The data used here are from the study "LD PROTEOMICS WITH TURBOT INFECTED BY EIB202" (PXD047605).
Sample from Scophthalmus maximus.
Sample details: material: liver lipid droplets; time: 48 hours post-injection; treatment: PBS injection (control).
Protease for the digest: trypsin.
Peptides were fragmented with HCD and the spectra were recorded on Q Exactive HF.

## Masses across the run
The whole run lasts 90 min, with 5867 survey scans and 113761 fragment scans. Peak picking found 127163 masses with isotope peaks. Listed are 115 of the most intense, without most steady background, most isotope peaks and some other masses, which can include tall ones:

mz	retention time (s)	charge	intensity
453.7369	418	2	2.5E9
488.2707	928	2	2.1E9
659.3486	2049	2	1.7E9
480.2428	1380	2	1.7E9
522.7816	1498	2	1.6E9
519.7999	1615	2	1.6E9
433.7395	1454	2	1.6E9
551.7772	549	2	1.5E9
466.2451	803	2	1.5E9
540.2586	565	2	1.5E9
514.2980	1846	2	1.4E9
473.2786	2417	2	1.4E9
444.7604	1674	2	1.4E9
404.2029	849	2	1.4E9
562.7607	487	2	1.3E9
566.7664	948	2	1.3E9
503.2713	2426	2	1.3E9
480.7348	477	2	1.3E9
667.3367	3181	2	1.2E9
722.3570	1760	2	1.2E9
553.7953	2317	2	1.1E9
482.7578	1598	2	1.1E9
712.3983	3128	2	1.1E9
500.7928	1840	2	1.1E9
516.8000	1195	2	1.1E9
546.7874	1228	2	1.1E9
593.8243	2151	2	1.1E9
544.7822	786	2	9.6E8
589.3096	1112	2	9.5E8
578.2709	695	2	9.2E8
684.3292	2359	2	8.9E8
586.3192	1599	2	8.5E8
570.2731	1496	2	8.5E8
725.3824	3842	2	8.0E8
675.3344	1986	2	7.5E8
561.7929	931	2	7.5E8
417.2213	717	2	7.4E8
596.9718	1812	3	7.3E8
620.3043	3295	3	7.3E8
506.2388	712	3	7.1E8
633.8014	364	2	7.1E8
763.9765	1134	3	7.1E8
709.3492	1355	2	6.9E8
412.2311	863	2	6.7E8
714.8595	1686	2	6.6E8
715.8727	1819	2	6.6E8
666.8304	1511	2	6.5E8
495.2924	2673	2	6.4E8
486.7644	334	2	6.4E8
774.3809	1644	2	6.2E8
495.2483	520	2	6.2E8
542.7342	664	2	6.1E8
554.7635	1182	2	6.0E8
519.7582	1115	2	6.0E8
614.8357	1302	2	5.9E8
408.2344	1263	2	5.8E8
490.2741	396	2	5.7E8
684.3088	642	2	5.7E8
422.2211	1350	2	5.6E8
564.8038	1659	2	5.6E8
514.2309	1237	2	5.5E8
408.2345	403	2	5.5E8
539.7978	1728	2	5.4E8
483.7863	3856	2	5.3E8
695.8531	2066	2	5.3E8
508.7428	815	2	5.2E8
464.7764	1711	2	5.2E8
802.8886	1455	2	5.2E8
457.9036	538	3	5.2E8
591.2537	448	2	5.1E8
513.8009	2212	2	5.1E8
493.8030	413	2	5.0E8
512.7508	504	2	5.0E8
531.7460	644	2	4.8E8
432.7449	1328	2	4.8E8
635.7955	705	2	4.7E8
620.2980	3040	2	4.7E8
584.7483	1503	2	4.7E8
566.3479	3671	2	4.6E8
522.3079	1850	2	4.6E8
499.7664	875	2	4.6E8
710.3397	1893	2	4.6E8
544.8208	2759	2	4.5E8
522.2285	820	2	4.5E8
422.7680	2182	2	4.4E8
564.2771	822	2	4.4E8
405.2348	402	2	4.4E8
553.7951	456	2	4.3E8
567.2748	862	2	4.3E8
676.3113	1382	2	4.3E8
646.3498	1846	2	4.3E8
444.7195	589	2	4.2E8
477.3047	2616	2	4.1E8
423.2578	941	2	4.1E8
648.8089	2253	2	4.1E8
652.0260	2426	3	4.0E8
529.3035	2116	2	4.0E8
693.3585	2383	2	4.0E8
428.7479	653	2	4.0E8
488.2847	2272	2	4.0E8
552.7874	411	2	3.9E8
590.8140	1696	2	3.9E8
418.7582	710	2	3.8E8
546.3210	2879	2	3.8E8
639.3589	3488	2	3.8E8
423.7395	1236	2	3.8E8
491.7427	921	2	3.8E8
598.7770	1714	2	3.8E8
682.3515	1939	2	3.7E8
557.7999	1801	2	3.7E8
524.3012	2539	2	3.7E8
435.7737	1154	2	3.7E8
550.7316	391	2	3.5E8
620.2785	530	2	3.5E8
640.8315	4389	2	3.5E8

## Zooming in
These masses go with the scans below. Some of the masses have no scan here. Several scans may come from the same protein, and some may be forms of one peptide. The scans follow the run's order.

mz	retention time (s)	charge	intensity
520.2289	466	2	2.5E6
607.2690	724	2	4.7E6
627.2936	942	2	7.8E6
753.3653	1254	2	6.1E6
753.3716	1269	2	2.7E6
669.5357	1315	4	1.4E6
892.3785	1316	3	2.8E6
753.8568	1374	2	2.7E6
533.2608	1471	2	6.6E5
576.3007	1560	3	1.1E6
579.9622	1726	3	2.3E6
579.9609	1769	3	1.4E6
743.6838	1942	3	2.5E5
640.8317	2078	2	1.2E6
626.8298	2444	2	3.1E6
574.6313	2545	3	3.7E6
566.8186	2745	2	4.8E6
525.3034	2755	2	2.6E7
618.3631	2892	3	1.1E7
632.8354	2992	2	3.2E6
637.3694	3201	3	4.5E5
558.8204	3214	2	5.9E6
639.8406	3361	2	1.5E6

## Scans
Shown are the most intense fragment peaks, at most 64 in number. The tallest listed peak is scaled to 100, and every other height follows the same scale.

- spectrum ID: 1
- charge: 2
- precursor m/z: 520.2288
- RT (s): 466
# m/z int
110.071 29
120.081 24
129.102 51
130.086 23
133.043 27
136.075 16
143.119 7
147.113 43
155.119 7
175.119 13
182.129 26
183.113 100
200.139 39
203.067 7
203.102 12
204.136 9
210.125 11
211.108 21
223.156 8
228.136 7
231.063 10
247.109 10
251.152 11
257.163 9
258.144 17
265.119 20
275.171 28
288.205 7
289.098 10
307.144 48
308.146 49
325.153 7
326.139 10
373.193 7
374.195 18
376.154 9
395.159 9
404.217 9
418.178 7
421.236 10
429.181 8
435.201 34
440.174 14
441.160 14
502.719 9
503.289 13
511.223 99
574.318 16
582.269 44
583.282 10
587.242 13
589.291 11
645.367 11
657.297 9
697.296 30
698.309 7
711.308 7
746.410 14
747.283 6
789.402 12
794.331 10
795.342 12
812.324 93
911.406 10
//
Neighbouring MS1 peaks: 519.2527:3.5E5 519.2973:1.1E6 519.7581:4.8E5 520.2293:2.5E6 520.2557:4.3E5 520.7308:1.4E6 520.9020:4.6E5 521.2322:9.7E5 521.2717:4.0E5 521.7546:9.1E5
Leading candidate: QVDDFC(+57.02)QK
Posterior probability: 0.99
Peak labels:
y1 +K: 147.113
y2 +Q: 275.171
y3 +C(+57.02): 435.201
y4 +F: 582.269
y5 +D: 697.296
y6 +D: 812.324
b2 +QV: 228.136
y1-H2O: 129.102
y1-NH3: 130.086
y2-NH3: 258.144
y3-NH3: 418.178
b2-H2O: 210.125
b2-NH3: 211.108
b3-H2O: 325.153
b4-H2O: 440.174
b4-NH3: 441.160
b5-H2O: 587.242
b6-H2O: 747.283
a2: 200.139
precursor-H2O++: 511.223
DD-CO internal: 203.067
DD internal: 231.063
C(+57.02)Q internal: 289.098
imm(F): 120.081
imm(C(cam)): 133.043

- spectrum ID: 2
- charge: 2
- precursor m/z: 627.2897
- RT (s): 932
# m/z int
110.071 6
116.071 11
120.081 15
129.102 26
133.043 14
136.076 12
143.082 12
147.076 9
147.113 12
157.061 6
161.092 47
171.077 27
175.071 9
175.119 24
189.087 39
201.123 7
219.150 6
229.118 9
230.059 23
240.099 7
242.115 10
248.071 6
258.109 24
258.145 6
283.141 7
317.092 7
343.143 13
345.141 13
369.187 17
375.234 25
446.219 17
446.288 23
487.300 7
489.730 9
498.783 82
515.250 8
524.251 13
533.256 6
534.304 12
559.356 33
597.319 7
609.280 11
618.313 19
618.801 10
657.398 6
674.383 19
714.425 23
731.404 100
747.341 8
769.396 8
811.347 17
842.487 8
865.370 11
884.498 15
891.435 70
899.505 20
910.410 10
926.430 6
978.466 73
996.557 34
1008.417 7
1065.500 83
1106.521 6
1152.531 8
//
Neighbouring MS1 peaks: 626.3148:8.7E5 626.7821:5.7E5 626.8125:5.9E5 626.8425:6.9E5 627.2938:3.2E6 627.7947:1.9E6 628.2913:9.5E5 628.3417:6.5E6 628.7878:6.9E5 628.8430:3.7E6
Leading candidate: TSSSC(+57.02)GDLASLR
Posterior probability: 0.90
Peak labels:
y1 +R: 175.119
y3 +SL: 375.234
y5 +LA: 559.356
y6 +D: 674.383
y7 +G: 731.404
y8 +C(+57.02): 891.435
y8++: 446.219
y9 +S: 978.466
y10 +S: 1065.500
y10++: 533.256
y11 +S: 1152.531
b2 +TS: 189.087
y10-H2O++: 524.251
b2-H2O: 171.077
b3-H2O: 258.109
b4-H2O: 345.141
a2: 161.092
SS-CO internal: 147.076
SS-H2O internal: 157.061
SS internal: 175.071
SL internal: 201.123
DL internal: 229.118
SC(+57.02)-H2O internal: 230.059
SC(+57.02) internal: 248.071
imm(C(cam)): 133.043

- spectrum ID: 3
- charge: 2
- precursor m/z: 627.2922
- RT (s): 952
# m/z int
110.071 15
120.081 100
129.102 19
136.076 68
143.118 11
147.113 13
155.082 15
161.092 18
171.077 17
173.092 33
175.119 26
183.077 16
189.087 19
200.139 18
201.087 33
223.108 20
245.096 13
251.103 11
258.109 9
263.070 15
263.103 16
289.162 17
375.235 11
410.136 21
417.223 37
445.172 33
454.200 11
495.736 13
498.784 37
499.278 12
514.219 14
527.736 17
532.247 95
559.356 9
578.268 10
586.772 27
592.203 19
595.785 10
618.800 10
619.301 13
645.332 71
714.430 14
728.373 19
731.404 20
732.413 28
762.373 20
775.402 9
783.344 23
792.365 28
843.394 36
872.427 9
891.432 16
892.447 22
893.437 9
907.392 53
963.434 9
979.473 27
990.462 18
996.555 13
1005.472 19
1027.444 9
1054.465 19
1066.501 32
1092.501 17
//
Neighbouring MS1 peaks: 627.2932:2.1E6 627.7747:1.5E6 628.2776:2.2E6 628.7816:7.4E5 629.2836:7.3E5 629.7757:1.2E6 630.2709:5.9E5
Same precursor as scan 2 and at about the same time. The peaks in common include scan 2's b2, y1, y3, y5, y7 and y8.
Leading candidate: TSSSC(+57.02)GDLASLR
Posterior probability: 0.90
Peak labels:
y1 +R: 175.119
y3 +SL: 375.235
y5 +LA: 559.356
y7 +GD: 731.404
y8 +C(+57.02): 891.432
b2 +TS: 189.087
b2-H2O: 171.077
b3-H2O: 258.109
a2: 161.092

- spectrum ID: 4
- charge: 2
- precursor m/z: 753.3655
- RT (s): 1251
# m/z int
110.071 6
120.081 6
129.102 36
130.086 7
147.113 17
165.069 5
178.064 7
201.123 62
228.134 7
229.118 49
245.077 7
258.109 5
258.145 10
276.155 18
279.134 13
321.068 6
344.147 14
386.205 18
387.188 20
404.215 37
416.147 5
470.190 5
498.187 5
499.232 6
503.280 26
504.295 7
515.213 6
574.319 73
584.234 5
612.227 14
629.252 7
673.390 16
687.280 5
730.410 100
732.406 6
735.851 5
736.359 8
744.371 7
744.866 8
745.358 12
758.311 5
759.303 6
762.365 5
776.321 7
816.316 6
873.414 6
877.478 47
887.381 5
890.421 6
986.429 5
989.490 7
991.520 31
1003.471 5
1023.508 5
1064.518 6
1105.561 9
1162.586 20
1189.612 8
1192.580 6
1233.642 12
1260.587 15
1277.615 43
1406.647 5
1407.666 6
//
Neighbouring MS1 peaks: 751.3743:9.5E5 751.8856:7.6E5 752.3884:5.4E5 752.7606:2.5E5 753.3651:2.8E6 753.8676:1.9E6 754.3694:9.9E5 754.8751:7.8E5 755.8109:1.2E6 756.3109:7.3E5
Leading candidate: VEDGNNFGVAVQEK
Posterior probability: 0.99
Peak labels:
y1 +K: 147.113
y2 +E: 276.155
y3 +Q: 404.215
y4 +V: 503.280
y5 +A: 574.319
y6 +V: 673.390
y7 +G: 730.410
y8 +F: 877.478
y9 +N: 991.520
y10 +N: 1105.561
y11 +G: 1162.586
y12 +D: 1277.615
y13 +E: 1406.647
b2 +VE: 229.118
b3 +D: 344.147
b5 +GN: 515.213
b6 +N: 629.252
b7 +F: 776.321
y1-H2O: 129.102
y1-NH3: 130.086
y2-H2O: 258.145
y3-H2O: 386.205
y3-NH3: 387.188
y12-NH3: 1260.587
b5-NH3: 498.187
b6-NH3: 612.227
b7-H2O: 758.311
b8-NH3: 816.316
b10-NH3: 986.429
a2: 201.123
VQ internal: 228.134
ED internal: 245.077
QE internal: 258.109
imm(F): 120.081

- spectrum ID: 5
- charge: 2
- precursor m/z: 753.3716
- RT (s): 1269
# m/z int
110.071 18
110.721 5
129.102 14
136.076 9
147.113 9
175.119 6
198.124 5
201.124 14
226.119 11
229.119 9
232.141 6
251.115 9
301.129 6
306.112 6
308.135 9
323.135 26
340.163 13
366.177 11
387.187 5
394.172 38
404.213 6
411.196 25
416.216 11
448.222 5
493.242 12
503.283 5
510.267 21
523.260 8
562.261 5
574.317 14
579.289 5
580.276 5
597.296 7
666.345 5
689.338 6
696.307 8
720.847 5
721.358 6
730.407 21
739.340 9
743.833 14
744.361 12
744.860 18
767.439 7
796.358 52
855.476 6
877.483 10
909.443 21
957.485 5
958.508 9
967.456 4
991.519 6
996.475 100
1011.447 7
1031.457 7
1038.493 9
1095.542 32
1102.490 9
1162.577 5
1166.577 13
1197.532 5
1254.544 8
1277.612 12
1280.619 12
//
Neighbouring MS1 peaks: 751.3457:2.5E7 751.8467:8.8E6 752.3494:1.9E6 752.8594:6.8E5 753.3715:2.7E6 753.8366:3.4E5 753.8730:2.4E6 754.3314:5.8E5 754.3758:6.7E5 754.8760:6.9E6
The same precursor as scan 4 and at about the same time. Shared peaks include that scan's y3, y4, y5, y7, y8, y9, y11 and y12.
Leading candidate: VEDGNNFGVAVQEK
Posterior probability: 0.90
Peak labels:
y1 +K: 147.113
y3 +QE: 404.213
y4 +V: 503.283
y5 +A: 574.317
y7 +GV: 730.407
y8 +F: 877.483
y9 +N: 991.519
y11 +GN: 1162.577
y12 +D: 1277.612
b2 +VE: 229.119
y1-H2O: 129.102
y3-NH3: 387.187
a2: 201.124
precursor-H2O++: 744.361
precursor-NH3++: 744.860

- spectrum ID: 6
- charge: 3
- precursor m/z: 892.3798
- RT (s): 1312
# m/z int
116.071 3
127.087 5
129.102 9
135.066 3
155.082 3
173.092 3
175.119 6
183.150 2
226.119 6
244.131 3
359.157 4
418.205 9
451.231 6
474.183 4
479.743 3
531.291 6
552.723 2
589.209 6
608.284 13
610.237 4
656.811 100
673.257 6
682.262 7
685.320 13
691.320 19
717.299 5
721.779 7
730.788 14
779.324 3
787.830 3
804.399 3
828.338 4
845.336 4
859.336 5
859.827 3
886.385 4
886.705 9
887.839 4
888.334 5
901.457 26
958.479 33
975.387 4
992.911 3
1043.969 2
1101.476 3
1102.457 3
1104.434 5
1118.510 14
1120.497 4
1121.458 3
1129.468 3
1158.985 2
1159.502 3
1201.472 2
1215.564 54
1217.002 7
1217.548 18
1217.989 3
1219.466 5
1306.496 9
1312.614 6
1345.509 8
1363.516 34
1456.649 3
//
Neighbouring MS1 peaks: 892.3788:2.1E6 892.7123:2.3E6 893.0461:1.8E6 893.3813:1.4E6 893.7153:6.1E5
Leading candidate: DKDDDKEEEDSGPPC(+57.02)GPIC(+57.02)INER
Posterior probability: 0.99
Peak labels:
y1 +R: 175.119
y3 +NE: 418.205
y4 +I: 531.291
y5 +C(+57.02): 691.320
y6 +I: 804.399
y7 +P: 901.457
y7++: 451.231
y8 +G: 958.479
y8++: 479.743
y9 +C(+57.02): 1118.510
y10 +P: 1215.564
y10++: 608.284
y11 +P: 1312.614
y11++: 656.811
y12++ +G: 685.320
y18++: 1043.969
y19++ +D: 1101.476
y20++ +D: 1158.985
b2 +DK: 244.131
b3 +D: 359.157
b4 +D: 474.183
b5 +D: 589.209
b6 +K: 717.299
b8 +EE: 975.387
b9 +E: 1104.434
b9++: 552.723
b10 +D: 1219.466
b10++: 610.237
b11 +S: 1306.496
b12 +G: 1363.516
b12++: 682.262
b13++ +P: 730.788
b15++ +PC(+57.02): 859.336
b16++ +G: 887.839
b18++ +PI: 992.911
b20++ +C(+57.02)I: 1129.468
b2-H2O: 226.119
b7-H2O: 828.338
b12-H2O: 1345.509
b12-H2O++: 673.257
b13-H2O++: 721.779
precursor-H2O+++: 886.385
precursor-NH3+++: 886.705
GP-CO internal: 127.087
GP internal: 155.082
b16++ 13C: 888.334

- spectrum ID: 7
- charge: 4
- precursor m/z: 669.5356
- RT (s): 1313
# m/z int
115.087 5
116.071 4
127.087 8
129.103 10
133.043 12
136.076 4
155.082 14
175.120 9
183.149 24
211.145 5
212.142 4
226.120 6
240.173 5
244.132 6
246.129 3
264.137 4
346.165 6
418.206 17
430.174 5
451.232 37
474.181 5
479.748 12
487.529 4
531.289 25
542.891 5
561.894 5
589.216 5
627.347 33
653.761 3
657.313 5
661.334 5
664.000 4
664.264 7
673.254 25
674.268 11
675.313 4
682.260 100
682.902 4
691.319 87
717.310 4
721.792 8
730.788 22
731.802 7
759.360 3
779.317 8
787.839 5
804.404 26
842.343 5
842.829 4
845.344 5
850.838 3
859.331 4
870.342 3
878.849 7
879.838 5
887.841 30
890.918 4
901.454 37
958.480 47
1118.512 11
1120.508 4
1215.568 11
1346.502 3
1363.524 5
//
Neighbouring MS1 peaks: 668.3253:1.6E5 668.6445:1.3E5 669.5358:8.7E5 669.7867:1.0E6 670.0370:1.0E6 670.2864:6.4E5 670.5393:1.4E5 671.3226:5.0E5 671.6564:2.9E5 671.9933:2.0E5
The same neutral mass as scan 6, in a different charge state and at about the same time. Shared peaks include that scan's y5, y6, y7, y7++, y8, y8++, y9 and y10.
Leading candidate: DKDDDKEEEDSGPPC(+57.02)GPIC(+57.02)INER
Posterior probability: 0.98
Peak labels:
y1 +R: 175.120
y3 +NE: 418.206
y4 +I: 531.289
y5 +C(+57.02): 691.319
y5++: 346.165
y6 +I: 804.404
y7 +P: 901.454
y7++: 451.232
y8 +G: 958.480
y8++: 479.748
y9 +C(+57.02): 1118.512
y10 +P: 1215.568
b2 +DK: 244.132
b4 +DD: 474.181
b5 +D: 589.216
b6 +K: 717.310
b11++: 653.761
b12 +G: 1363.524
b12++: 682.260
b13++ +P: 730.788
b13+++: 487.529
b14++ +P: 779.317
b15++ +C(+57.02): 859.331
b16++ +G: 887.841
b2-H2O: 226.120
b12-NH3: 1346.502
b12-H2O++: 673.254
b13-H2O++: 721.792
b16-H2O++: 878.849
GP-CO internal: 127.087
GP internal: 155.082
PI-CO internal: 183.149
PI internal: 211.145
imm(C(cam)): 133.043

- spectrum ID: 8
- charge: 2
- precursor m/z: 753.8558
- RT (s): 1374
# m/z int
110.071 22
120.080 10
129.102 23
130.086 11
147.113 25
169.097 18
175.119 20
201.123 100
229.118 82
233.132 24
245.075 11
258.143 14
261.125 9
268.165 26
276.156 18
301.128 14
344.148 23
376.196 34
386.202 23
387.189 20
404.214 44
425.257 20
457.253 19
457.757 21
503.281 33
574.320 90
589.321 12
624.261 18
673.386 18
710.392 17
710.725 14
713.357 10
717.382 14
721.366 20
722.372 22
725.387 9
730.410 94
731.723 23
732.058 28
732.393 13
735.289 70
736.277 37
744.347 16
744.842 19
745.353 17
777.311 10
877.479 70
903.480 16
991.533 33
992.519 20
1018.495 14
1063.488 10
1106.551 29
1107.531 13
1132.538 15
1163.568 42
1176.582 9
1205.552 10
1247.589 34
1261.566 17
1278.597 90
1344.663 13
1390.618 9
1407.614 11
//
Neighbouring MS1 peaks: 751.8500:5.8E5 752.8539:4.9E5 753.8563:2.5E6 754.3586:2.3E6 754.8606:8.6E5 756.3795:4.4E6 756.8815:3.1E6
Against scan 5, the neutral mass is about 0.97 Da heavier. Shared peaks include scan 5's b2, y1, y3, y4, y5, y7, y8 and y9. Moved by the same mass: that scan's y11 to 1163.568, y12 to 1278.597.
Leading candidate: VEDGN(+0.98)NFGVAVQEK
Posterior probability: 0.60
Lower-ranked matches: VEDGNN(+0.98)FGVAVQEK, probability 0.40
Peak labels (first sequence):
y1 +K: 147.113
y2 +E: 276.156
y3 +Q: 404.214
y4 +V: 503.281
y5 +A: 574.320
y6 +V: 673.386
y7 +G: 730.410
y8 +F: 877.479
y9 +N: 991.533
y10 +N(+0.98): 1106.551
y11 +G: 1163.568
y12 +D: 1278.597
b2 +VE: 229.118
b3 +D: 344.148
b7: 777.311
y1-H2O: 129.102
y1-NH3: 130.086
y2-H2O: 258.143
y3-H2O: 386.202
y3-NH3: 387.189
y12-NH3: 1261.566
y13-NH3: 1390.618
a2: 201.123
precursor-NH3++: 745.353
ED internal: 245.075
imm(F): 120.080

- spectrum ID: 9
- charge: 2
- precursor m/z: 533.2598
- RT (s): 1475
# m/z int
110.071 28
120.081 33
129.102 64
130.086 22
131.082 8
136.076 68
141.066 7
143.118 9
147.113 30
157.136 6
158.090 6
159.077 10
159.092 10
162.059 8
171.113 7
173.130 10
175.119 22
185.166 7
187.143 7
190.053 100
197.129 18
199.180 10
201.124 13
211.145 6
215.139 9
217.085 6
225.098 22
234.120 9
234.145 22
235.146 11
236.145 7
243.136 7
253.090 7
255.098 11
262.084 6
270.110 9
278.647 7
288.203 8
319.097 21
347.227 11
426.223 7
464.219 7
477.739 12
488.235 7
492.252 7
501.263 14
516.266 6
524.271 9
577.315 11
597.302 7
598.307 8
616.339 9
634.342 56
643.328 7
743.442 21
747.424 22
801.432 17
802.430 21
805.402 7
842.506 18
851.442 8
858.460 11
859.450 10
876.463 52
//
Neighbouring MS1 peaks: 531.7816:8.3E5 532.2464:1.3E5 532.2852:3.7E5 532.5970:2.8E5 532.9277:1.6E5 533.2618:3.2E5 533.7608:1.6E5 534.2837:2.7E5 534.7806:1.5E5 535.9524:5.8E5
Leading candidate: (+42.01)-M(+15.99)EIGTEISK
Posterior probability: 0.99
Peak labels:
y1 +K: 147.113
y2 +S: 234.145
y3 +I: 347.227
y5 +TE: 577.315
y6 +G: 634.342
y7 +I: 747.424
y8 +E: 876.463
b1 +(+42.01)-M(+15.99): 190.053
b2 +E: 319.097
y1-H2O: 129.102
y1-NH3: 130.086
y6-H2O: 616.339
y8-H2O: 858.460
y8-NH3: 859.450
b2-CH4SO: 255.098
a1: 162.059
precursor-CH4SO++: 501.263

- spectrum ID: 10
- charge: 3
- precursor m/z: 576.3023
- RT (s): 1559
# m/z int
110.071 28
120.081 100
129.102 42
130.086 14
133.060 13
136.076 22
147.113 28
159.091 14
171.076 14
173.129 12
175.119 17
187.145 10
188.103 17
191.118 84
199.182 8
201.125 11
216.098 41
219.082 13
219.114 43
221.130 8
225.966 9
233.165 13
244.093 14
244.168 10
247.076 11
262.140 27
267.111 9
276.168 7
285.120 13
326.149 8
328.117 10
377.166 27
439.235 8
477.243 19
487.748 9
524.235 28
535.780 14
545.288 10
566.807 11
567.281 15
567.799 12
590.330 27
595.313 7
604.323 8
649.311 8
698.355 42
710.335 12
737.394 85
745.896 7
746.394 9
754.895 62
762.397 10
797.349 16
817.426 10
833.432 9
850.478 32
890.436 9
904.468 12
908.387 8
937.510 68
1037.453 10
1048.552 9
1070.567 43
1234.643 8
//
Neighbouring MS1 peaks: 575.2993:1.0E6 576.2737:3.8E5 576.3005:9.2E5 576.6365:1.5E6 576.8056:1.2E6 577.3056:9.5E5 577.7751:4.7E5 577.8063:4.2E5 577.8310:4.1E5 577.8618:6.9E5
Leading candidate: AFLSTHPHTEALFQK
Posterior probability: 0.90
Peak labels:
y1 +K: 147.113
y9: 1070.567
y9++: 535.780
y10++ +H: 604.323
y12++ +ST: 698.355
y13++ +L: 754.895
b2 +AF: 219.114
y1-H2O: 129.102
y1-NH3: 130.086
y10-H2O++: 595.313
y13-H2O++: 745.896
y13-NH3++: 746.394
b9-H2O++: 487.748
a2: 191.118
STH internal: 326.149
imm(H): 110.071
imm(F): 120.081
Probable second peptide in the scan: NTSIFINTSR/2 at m/z 576.80, with y1 175.119, b2 216.098, y4 477.243, y5 590.330, y6 737.394, y7 850.478, y8 937.510

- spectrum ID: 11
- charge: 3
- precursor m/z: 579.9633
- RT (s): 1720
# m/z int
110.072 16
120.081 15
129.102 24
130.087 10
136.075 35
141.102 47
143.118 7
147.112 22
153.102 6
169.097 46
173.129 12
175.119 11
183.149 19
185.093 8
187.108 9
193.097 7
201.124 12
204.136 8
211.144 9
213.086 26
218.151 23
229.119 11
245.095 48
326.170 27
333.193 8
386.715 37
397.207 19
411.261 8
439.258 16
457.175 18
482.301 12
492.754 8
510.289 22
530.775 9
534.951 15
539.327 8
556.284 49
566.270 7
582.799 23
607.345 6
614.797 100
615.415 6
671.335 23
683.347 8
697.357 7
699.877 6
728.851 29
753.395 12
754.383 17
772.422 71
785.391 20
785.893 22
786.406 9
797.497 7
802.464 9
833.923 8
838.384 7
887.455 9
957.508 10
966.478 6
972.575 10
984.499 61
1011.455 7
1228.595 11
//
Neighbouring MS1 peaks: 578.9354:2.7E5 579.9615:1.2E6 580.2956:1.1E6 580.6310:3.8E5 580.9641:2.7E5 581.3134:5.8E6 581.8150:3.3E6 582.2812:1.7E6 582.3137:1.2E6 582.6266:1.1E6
Leading candidate: APLDIPM(+15.99)PDPAKEEAK
Posterior probability: 0.99
Peak labels:
y1 +K: 147.112
y2 +A: 218.151
y7: 772.422
y7++: 386.715
y8 +D: 887.455
y9 +P: 984.499
y9++: 492.754
y10++ +M(+15.99): 566.270
y11 +P: 1228.595
y11++: 614.797
y12++ +I: 671.335
y13++ +D: 728.851
y14++ +L: 785.391
y15++ +P: 833.923
y15+++: 556.284
b2 +AP: 169.097
b4 +LD: 397.207
b5 +I: 510.289
b6 +P: 607.345
b7 +M(+15.99): 754.383
y1-H2O: 129.102
y1-NH3: 130.087
y2-NH3: 201.124
y11-CH4SO++: 582.799
y14-CH4SO++: 753.395
a2: 141.102
PL-CO internal: 183.149
PD-CO internal: 185.093
PL internal: 211.144
PD internal: 213.086
LD internal: 229.119
PM(+15.99) internal: 245.095
PLD internal: 326.170
PLDI internal: 439.258
PM(+15.99)PD internal: 457.175
PLDIPM(+15.99) internal: 683.347
y14++ 13C: 785.893

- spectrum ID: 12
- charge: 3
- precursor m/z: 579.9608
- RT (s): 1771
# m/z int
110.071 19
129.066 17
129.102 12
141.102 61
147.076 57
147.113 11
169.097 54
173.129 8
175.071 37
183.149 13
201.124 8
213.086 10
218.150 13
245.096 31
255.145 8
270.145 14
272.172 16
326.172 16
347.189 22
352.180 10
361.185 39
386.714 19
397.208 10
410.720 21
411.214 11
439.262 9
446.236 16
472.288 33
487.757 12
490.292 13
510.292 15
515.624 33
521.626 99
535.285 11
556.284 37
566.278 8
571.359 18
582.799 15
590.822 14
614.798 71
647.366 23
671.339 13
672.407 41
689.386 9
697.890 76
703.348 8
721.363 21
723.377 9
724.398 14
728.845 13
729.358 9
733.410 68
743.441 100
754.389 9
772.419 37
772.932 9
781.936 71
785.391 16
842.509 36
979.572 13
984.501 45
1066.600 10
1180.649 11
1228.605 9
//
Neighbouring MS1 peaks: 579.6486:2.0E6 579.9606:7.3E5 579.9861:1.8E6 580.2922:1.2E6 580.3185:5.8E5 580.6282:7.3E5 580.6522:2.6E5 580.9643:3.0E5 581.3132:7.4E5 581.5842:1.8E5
The same precursor as scan 11. Recurring here: that scan's y2, y7, y7++, y9, y11++, y12++, y14++ and y15+++.
Leading candidate: APLDIPM(+15.99)PDPAKEEAK
Posterior probability: 0.99
Peak labels:
y1 +K: 147.113
y2 +A: 218.150
y3 +E: 347.189
y7: 772.419
y7++: 386.714
y9 +PD: 984.501
y11++ +PM(+15.99): 614.798
y12++ +I: 671.339
y14++ +LD: 785.391
y15+++ +P: 556.284
b2 +AP: 169.097
b4 +LD: 397.208
b5 +I: 510.292
y1-H2O: 129.102
y2-NH3: 201.124
y11-CH4SO++: 582.799
a2: 141.102
PLD internal: 326.172

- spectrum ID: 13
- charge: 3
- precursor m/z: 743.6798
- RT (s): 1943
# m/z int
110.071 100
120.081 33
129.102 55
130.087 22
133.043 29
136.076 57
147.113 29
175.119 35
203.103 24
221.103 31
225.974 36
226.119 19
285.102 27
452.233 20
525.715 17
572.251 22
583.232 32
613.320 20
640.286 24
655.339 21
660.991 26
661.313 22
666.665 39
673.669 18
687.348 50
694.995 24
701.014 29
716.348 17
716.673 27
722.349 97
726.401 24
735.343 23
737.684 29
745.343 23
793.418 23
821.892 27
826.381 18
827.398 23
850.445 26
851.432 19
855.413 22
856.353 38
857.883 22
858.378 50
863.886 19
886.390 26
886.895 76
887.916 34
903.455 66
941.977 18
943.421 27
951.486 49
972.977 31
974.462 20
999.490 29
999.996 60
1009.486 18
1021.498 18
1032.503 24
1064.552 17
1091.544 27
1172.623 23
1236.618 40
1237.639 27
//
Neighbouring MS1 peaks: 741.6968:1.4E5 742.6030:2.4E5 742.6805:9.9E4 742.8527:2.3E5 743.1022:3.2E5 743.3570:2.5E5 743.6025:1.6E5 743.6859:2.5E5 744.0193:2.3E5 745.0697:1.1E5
Leading candidate: M(+15.99)HDEDVIHGDLTTSNM(+15.99)LLR
Posterior probability: 0.99
Peak labels:
y1 +R: 175.119
y7: 850.445
y8 +T: 951.486
y11 +GDL: 1236.618
y12++ +H: 687.348
y14++ +VI: 793.418
y17++ +DED: 972.977
b2 +M(+15.99)H: 285.102
b7: 856.353
b9++ +HG: 525.715
b10++ +D: 583.232
y11-CH4SO: 1172.623
y18-H2O++: 1032.503
b2-CH4SO: 221.103
precursor-CH4SO+++: 722.349
precursor-H2O+++: 737.684
imm(H): 110.071

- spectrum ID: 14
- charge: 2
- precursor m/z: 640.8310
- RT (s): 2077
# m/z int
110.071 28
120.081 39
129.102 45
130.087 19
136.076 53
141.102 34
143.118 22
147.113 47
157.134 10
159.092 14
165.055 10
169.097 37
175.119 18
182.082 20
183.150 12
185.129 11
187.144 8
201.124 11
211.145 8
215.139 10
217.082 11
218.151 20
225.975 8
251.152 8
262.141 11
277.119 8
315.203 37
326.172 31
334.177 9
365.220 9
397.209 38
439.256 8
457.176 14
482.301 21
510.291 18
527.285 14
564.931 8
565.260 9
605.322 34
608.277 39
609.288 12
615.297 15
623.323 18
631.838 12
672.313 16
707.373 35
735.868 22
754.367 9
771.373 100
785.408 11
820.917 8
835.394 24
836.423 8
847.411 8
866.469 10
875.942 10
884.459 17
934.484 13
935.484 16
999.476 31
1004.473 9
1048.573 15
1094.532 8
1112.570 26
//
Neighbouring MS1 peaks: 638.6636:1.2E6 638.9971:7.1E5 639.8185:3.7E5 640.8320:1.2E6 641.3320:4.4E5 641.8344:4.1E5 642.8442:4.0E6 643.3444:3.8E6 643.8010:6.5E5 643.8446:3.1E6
Against scan 12, this peptide measures about 457.21 Da lighter. Recurring here: scan 12's b2, b4, b5, y1 and y2. Moved by the same mass: that scan's y7 to 315.203 (y3 here), y9 to 527.285 (y5 here).
Leading candidate: APLDIPM(+15.99)PDPAK
Posterior probability: 0.99
Peak labels:
y1 +K: 147.113
y2 +A: 218.151
y3 +P: 315.203
y5 +PD: 527.285
y7 +PM(+15.99): 771.373
y8 +I: 884.459
y9 +D: 999.476
y10 +L: 1112.570
y11++ +P: 605.322
b2 +AP: 169.097
b4 +LD: 397.209
b5 +I: 510.291
y1-H2O: 129.102
y1-NH3: 130.087
y2-NH3: 201.124
y7-CH4SO: 707.373
y9-CH4SO: 935.484
y10-CH4SO: 1048.573
a2: 141.102
a5: 482.301
precursor-H2O++: 631.838
PLD internal: 326.172
PLDI internal: 439.256
PM(+15.99)PD internal: 457.176

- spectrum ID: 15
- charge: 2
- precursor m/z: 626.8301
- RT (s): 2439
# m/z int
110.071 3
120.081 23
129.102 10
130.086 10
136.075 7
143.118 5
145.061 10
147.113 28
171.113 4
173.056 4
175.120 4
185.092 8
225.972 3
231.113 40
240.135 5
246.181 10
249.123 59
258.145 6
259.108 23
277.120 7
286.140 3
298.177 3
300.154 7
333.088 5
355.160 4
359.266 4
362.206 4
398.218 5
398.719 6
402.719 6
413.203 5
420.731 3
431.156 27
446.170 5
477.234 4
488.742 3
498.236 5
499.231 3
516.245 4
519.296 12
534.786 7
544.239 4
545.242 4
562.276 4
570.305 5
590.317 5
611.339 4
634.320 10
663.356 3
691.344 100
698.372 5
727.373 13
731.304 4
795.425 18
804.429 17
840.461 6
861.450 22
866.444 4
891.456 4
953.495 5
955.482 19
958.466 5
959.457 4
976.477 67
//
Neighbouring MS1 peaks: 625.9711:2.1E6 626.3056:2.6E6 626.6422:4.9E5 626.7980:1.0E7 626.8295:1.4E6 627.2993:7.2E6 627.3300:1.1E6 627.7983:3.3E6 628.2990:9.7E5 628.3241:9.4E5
Leading candidate: (+42.01)-AALDIHLDSQK
Posterior probability: 0.99
Peak labels:
y1 +K: 147.113
y3 +SQ: 362.206
y4 +D: 477.234
y5 +L: 590.317
y6 +H: 727.373
y7 +I: 840.461
y7++: 420.731
y8 +D: 955.482
y9++ +L: 534.786
y10++ +A: 570.305
b2 +(+42.01)-AA: 185.092
b3 +L: 298.177
b4 +D: 413.203
b6 +IH: 663.356
b8 +LD: 891.456
y1-H2O: 129.102
y1-NH3: 130.086
y2-NH3: 258.145
imm(H): 110.071

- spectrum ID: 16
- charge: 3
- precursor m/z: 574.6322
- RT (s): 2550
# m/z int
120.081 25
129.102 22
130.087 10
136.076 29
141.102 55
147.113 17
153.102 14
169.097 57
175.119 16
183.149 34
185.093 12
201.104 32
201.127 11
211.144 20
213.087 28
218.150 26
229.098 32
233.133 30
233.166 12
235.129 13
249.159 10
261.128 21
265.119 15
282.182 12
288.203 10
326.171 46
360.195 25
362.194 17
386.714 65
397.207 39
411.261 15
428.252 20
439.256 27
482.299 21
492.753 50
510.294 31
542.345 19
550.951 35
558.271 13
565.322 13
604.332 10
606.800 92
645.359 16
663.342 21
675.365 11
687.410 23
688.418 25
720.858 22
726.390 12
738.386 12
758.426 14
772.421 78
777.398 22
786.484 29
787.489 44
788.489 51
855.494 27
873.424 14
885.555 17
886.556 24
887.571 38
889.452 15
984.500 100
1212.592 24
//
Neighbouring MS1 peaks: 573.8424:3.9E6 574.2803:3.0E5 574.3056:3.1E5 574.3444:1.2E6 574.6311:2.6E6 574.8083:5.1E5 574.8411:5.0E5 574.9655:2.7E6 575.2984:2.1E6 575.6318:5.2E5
Relative to scan 12, the neutral mass is about 15.99 Da lighter. The peaks in common include that scan's b2, b4, b5, y1, y2, y7, y7++ and y9. Moved by the same mass, divided by the ion's charge: scan 12's y11++ to 606.800, y12++ to 663.342, y14++ to 777.398, y15+++ to 550.951.
Leading candidate: APLDIPMPDPAKEEAK
Posterior probability: 0.99
Peak labels:
y1 +K: 147.113
y2 +A: 218.150
y5 +KEE: 604.332
y6 +A: 675.365
y7 +P: 772.421
y7++: 386.714
y9 +PD: 984.500
y9++: 492.753
y10++ +M: 558.271
y11 +P: 1212.592
y11++: 606.800
y12++ +I: 663.342
y13++ +D: 720.858
y14++ +L: 777.398
y15+++ +P: 550.951
b2 +AP: 169.097
b3 +L: 282.182
b4 +D: 397.207
b5 +I: 510.294
b7 +PM: 738.386
y1-H2O: 129.102
y1-NH3: 130.087
a2: 141.102
a5: 482.299
PL-CO internal: 183.149
PD-CO internal: 185.093
PL internal: 211.144
PD internal: 213.087
PLD internal: 326.171
PLDI internal: 439.256

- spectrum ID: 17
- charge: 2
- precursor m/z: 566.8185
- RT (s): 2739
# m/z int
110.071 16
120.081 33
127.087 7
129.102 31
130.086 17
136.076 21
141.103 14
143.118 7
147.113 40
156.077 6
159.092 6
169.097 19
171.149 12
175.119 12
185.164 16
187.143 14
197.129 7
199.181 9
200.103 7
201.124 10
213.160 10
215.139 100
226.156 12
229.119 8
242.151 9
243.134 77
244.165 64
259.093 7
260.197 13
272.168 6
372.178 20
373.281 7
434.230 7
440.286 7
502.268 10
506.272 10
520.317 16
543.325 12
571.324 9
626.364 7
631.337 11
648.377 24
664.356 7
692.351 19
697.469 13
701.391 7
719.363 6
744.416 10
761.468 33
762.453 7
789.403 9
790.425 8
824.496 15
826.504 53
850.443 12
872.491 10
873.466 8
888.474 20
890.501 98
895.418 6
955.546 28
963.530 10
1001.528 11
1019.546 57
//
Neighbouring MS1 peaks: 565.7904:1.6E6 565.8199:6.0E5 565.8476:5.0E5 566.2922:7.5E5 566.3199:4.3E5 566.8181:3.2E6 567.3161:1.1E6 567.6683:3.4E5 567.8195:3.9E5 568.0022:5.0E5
Leading candidate: IEELQM(+15.99)LLK
Posterior probability: 0.99
Peak labels:
y1 +K: 147.113
y2 +L: 260.197
y3 +L: 373.281
y4 +M(+15.99): 520.317
y5 +Q: 648.377
y6 +L: 761.468
y7 +E: 890.501
y8 +E: 1019.546
b2 +IE: 243.134
b3 +E: 372.178
y1-H2O: 129.102
y1-NH3: 130.086
y7-CH4SO: 826.504
y7-H2O: 872.491
y7-NH3: 873.466
y8-CH4SO: 955.546
y8-H2O: 1001.528
a2: 215.139
LQ internal: 242.151
EE internal: 259.093
LQM(+15.99)L internal: 502.268

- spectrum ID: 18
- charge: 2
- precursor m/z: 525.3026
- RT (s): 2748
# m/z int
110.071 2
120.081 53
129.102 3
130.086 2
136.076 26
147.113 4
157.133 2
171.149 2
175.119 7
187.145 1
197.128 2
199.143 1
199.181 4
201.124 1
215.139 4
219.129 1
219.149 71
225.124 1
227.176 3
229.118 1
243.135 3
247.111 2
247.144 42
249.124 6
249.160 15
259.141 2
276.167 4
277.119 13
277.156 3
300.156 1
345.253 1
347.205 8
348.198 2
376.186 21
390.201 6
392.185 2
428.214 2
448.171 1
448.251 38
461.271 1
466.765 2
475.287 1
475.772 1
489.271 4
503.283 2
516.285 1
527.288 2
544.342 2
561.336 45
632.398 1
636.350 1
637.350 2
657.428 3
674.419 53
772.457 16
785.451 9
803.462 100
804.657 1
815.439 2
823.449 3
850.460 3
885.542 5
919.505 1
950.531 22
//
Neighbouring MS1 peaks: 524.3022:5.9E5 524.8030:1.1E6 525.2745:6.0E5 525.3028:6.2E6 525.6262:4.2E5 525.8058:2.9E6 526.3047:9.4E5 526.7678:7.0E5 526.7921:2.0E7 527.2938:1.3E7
Leading candidate: VFELLTATR
Posterior probability: 0.99
Peak labels:
y1 +R: 175.119
y2 +T: 276.167
y3 +A: 347.205
y4 +T: 448.251
y5 +L: 561.336
y6 +L: 674.419
y7 +E: 803.462
y8 +F: 950.531
y8++: 475.772
b2 +VF: 247.144
b3 +E: 376.186
b4 +L: 489.271
y2-NH3: 259.141
y7-H2O: 785.451
y8-H2O++: 466.765
a2: 219.149
LT-CO internal: 187.145
LT-H2O internal: 197.128
LL-CO internal: 199.181
LT internal: 215.139
EL-H2O internal: 225.124
LL internal: 227.176
EL internal: 243.135
FE-CO internal: 249.124
FE internal: 277.119
FEL internal: 390.201
FELL internal: 503.283
imm(F): 120.081

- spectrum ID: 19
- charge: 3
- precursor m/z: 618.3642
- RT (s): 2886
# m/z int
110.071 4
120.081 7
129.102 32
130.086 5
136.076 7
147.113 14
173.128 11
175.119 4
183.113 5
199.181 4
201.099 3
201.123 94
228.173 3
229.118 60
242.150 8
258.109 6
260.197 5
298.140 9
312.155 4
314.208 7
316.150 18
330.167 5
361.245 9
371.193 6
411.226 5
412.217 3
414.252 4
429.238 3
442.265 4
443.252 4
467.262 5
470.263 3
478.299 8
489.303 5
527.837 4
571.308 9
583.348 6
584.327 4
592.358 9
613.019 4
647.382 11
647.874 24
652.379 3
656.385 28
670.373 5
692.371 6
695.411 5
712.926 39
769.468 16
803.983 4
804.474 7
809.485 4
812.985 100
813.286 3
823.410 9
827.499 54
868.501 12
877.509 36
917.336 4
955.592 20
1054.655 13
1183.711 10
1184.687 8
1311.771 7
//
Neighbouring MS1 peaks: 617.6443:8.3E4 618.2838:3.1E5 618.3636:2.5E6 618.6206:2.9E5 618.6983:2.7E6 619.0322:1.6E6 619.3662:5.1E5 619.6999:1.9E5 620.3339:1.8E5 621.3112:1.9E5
Leading candidate: VESLLQEVKPQIQTLK
Posterior probability: 0.99
Peak labels:
y1 +K: 147.113
y2 +L: 260.197
y3 +T: 361.245
y4 +Q: 489.303
y7 +PQI: 827.499
y7++: 414.252
y8 +K: 955.592
y8++: 478.299
y9 +V: 1054.655
y9++: 527.837
y10 +E: 1183.711
y10++: 592.358
y11 +Q: 1311.771
y11++: 656.385
y12++ +L: 712.926
y13++ +L: 769.468
y14++ +S: 812.985
y15++ +E: 877.509
b2 +VE: 229.118
b3 +S: 316.150
b4 +L: 429.238
b6 +LQ: 670.373
y1-H2O: 129.102
y1-NH3: 130.086
y7-H2O: 809.485
y10-H2O++: 583.348
y11-H2O++: 647.382
y11-NH3++: 647.874
y14-H2O++: 803.983
y14-NH3++: 804.474
y15-H2O++: 868.501
b3-H2O: 298.140
b4-H2O: 411.226
a2: 201.123
VK internal: 228.173
LQ internal: 242.150
QE internal: 258.109
ESL-H2O internal: 312.155
SLL internal: 314.208
ESL internal: 330.167
LQE internal: 371.193
SLLQ internal: 442.265
ESLL internal: 443.252
PQIQ internal: 467.262
LQEV internal: 470.263

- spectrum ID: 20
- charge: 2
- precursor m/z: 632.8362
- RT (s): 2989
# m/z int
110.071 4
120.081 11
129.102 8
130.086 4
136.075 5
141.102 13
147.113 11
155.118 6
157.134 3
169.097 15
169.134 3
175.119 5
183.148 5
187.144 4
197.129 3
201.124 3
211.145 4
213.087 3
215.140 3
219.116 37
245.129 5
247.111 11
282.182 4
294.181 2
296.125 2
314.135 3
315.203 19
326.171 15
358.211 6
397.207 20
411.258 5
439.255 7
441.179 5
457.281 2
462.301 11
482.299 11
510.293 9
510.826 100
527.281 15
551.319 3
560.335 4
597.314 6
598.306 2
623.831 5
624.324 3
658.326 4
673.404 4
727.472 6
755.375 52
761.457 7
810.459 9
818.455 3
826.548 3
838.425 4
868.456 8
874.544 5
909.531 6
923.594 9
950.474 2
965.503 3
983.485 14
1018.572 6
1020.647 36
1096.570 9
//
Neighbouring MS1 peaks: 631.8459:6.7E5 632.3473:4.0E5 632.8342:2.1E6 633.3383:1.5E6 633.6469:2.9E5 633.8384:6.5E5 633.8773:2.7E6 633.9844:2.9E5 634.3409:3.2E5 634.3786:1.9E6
Relative to scan 14, this peptide measures about 15.99 Da lighter. Shared peaks include that scan's b2, b4, b5, y1, y3 and y5. Moved by the same mass, divided by the ion's charge: that scan's y7 to 755.375, y8 to 868.456, y9 to 983.485, y10 to 1096.570, y11++ to 597.314.
Leading candidate: APLDIPMPDPAK
Posterior probability: 0.99
Peak labels:
y1 +K: 147.113
y3 +PA: 315.203
y5 +PD: 527.281
y6 +M: 658.326
y7 +P: 755.375
y8 +I: 868.456
y9 +D: 983.485
y10 +L: 1096.570
y11++ +P: 597.314
b2 +AP: 169.097
b3 +L: 282.182
b4 +D: 397.207
b5 +I: 510.293
b9: 950.474
y1-H2O: 129.102
y1-NH3: 130.086
y2-NH3: 201.124
a2: 141.102
a5: 482.299
precursor-H2O++: 623.831
precursor-NH3++: 624.324
PLD internal: 326.171
PLDI internal: 439.255
PMPD internal: 441.179

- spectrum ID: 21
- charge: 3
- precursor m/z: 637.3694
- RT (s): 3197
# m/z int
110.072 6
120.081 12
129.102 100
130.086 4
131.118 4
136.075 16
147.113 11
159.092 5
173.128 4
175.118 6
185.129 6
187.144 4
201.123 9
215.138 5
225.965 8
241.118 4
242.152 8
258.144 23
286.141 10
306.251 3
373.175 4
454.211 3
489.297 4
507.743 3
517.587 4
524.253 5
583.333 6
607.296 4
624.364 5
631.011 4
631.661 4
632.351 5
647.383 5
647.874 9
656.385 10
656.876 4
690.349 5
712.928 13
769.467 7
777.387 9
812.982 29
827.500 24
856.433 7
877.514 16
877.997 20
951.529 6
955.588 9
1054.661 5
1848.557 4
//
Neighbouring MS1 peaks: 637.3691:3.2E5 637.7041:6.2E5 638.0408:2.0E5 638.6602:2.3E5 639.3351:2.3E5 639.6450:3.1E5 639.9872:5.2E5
Compared with scan 19, this peptide measures about 57.02 Da heavier. Recurring here: that scan's y7, y8, y9, y11++, y12++, y13++, y14++ and y15++. Moved by the same mass: that scan's b2 to 286.141, b3 to 373.175.
Leading candidate: (+57.02)-VESLLQEVKPQIQTLK
Posterior probability: 0.85
Peak labels:
y1 +K: 147.113
y4 +QTL: 489.297
y7 +PQI: 827.500
y8 +K: 955.588
y9 +V: 1054.661
y11++ +QE: 656.385
y12++ +L: 712.928
y13++ +L: 769.467
y14++ +S: 812.982
y15++ +E: 877.514
b2 +(+57.02)-VE: 286.141
b3 +S: 373.175
b7: 856.433
y1-NH3: 130.086
y11-H2O++: 647.383
y11-NH3++: 647.874
a1: 129.102
a2: 258.144
SL-CO internal: 173.128
TL-CO internal: 187.144
SL internal: 201.123
TL internal: 215.138
LQ internal: 242.152

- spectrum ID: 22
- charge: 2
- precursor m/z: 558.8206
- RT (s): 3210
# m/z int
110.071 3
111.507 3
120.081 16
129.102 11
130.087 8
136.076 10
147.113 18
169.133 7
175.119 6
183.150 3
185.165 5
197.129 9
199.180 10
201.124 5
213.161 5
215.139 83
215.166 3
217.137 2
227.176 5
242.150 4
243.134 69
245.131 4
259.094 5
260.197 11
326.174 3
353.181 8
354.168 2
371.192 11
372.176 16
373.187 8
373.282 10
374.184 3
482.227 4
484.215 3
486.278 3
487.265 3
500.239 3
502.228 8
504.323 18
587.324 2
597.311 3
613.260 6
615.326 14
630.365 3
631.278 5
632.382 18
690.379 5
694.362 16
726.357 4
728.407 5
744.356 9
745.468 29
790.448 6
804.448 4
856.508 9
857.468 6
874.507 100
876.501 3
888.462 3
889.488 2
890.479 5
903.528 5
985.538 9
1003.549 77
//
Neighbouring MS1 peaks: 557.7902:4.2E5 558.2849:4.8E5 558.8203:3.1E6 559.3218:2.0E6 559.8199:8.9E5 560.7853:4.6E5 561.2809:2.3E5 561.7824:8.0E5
Against scan 17, this peptide measures about 16.00 Da lighter. Shared peaks include scan 17's b2, b3, y1, y2 and y3. Shifted by that mass: that scan's y4 to 504.323, y5 to 632.382, y6 to 745.468, y7 to 874.507, y8 to 1003.549.
Leading candidate: IEELQMLLK
Posterior probability: 0.99
Peak labels:
y1 +K: 147.113
y2 +L: 260.197
y3 +L: 373.282
y4 +M: 504.323
y5 +Q: 632.382
y6 +L: 745.468
y7 +E: 874.507
y8 +E: 1003.549
b2 +IE: 243.134
b3 +E: 372.176
b6 +LQM: 744.356
y1-H2O: 129.102
y1-NH3: 130.087
y7-H2O: 856.508
y7-NH3: 857.468
y8-H2O: 985.538
b3-H2O: 354.168
b6-H2O: 726.357
a2: 215.139
LL-CO internal: 199.180
ML-CO internal: 217.137
LL internal: 227.176
LQ internal: 242.150
ML internal: 245.131
EE internal: 259.094
ELQ-H2O internal: 353.181
ELQ internal: 371.192
LQML internal: 486.278

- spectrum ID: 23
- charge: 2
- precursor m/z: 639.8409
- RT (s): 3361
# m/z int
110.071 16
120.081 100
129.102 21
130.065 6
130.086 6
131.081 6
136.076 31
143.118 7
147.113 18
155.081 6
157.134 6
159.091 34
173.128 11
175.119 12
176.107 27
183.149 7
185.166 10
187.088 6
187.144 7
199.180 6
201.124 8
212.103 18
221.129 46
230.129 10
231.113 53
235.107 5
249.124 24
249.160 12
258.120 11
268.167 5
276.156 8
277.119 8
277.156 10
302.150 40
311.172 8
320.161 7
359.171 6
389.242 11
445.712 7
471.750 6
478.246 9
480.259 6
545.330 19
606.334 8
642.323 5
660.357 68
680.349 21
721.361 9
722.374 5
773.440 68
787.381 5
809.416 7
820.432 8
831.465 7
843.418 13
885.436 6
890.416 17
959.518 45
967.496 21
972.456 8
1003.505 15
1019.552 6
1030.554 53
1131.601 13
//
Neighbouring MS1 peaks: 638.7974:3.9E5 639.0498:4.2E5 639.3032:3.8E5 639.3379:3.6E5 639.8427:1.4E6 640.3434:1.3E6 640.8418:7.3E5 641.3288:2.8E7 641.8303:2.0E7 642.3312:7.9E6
Leading candidate: FTAWLN(+0.98)GVLEK
Posterior probability: 0.99
Peak labels:
y1 +K: 147.113
y2 +E: 276.156
y3 +L: 389.242
y5 +GV: 545.330
y6 +N(+0.98): 660.357
y7 +L: 773.440
y8 +W: 959.518
y8++: 480.259
y9 +A: 1030.554
y10 +T: 1131.601
b2 +FT: 249.124
b3 +A: 320.161
y1-H2O: 129.102
y1-NH3: 130.086
y8-NH3++: 471.750
b2-H2O: 231.113
b3-H2O: 302.150
a2: 221.129
TAW internal: 359.171
imm(F): 120.081
imm(W): 159.091

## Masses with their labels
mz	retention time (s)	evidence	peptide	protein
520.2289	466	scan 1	QVDDFC(+57.02)QK	psme1
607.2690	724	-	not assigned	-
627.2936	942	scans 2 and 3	TSSSC(+57.02)GDLASLR	psme1
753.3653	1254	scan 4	VEDGNNFGVAVQEK	psme1
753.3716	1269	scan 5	VEDGNNFGVAVQEK	psme1
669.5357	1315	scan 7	DKDDDKEEEDSGPPC(+57.02)GPIC(+57.02)INER	psme1
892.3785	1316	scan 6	DKDDDKEEEDSGPPC(+57.02)GPIC(+57.02)INER	psme1
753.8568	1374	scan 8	VEDGN(+0.98)NFGVAVQEK (site uncertain)	psme1
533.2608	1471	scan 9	(+42.01)-M(+15.99)EIGTEISK	Zinc finger CCCH domain-containing protein 14 (A0A2U9CUX4)
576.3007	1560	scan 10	AFLSTHPHTEALFQK	non-specific serine/threonine protein kinase (A0A2U9BHK2)
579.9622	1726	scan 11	APLDIPM(+15.99)PDPAKEEAK	psme1
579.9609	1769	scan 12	APLDIPM(+15.99)PDPAKEEAK	psme1
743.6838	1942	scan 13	M(+15.99)HDEDVIHGDLTTSNM(+15.99)LLR	non-specific serine/threonine protein kinase (A0A2U9BHK2)
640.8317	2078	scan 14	APLDIPM(+15.99)PDPAK	psme1
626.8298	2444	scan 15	(+42.01)-AALDIHLDSQK	psme1
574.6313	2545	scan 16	APLDIPMPDPAKEEAK	psme1
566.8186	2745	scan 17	IEELQM(+15.99)LLK	psme1
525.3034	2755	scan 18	VFELLTATR	psme1
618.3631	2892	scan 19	VESLLQEVKPQIQTLK	psme1
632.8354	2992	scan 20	APLDIPMPDPAK	psme1
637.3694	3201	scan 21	(+57.02)-VESLLQEVKPQIQTLK	psme1
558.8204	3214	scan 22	IEELQMLLK	psme1
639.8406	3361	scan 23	FTAWLN(+0.98)GVLEK	Zinc finger CCCH domain-containing protein 14 (A0A2U9CUX4)

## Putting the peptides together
- Scans 1, 2, 3, 4, 5, 6, 7, 8, 11, 12, 14, 15, 16, 17, 18, 19, 20, 21 and 22: 10 peptides of Proteasome activator complex subunit 1 (psme1, A0A2U9CW66). These scans cover residues 2-20, 37-73, 88-126 and 143-165 of its 250 residues.
- Scans 9 and 23: 2 peptides of Zinc finger CCCH domain-containing protein 14 (SMAX5B_008176, A0A2U9CUX4). These scans cover residues 1-9 and 62-72 of its 684 residues.
- Scans 10 and 13: 2 peptides of non-specific serine/threonine protein kinase (SMAX5B_007257, A0A2U9BHK2). These scans cover residues 172-190 and 227-241 of its 274 residues.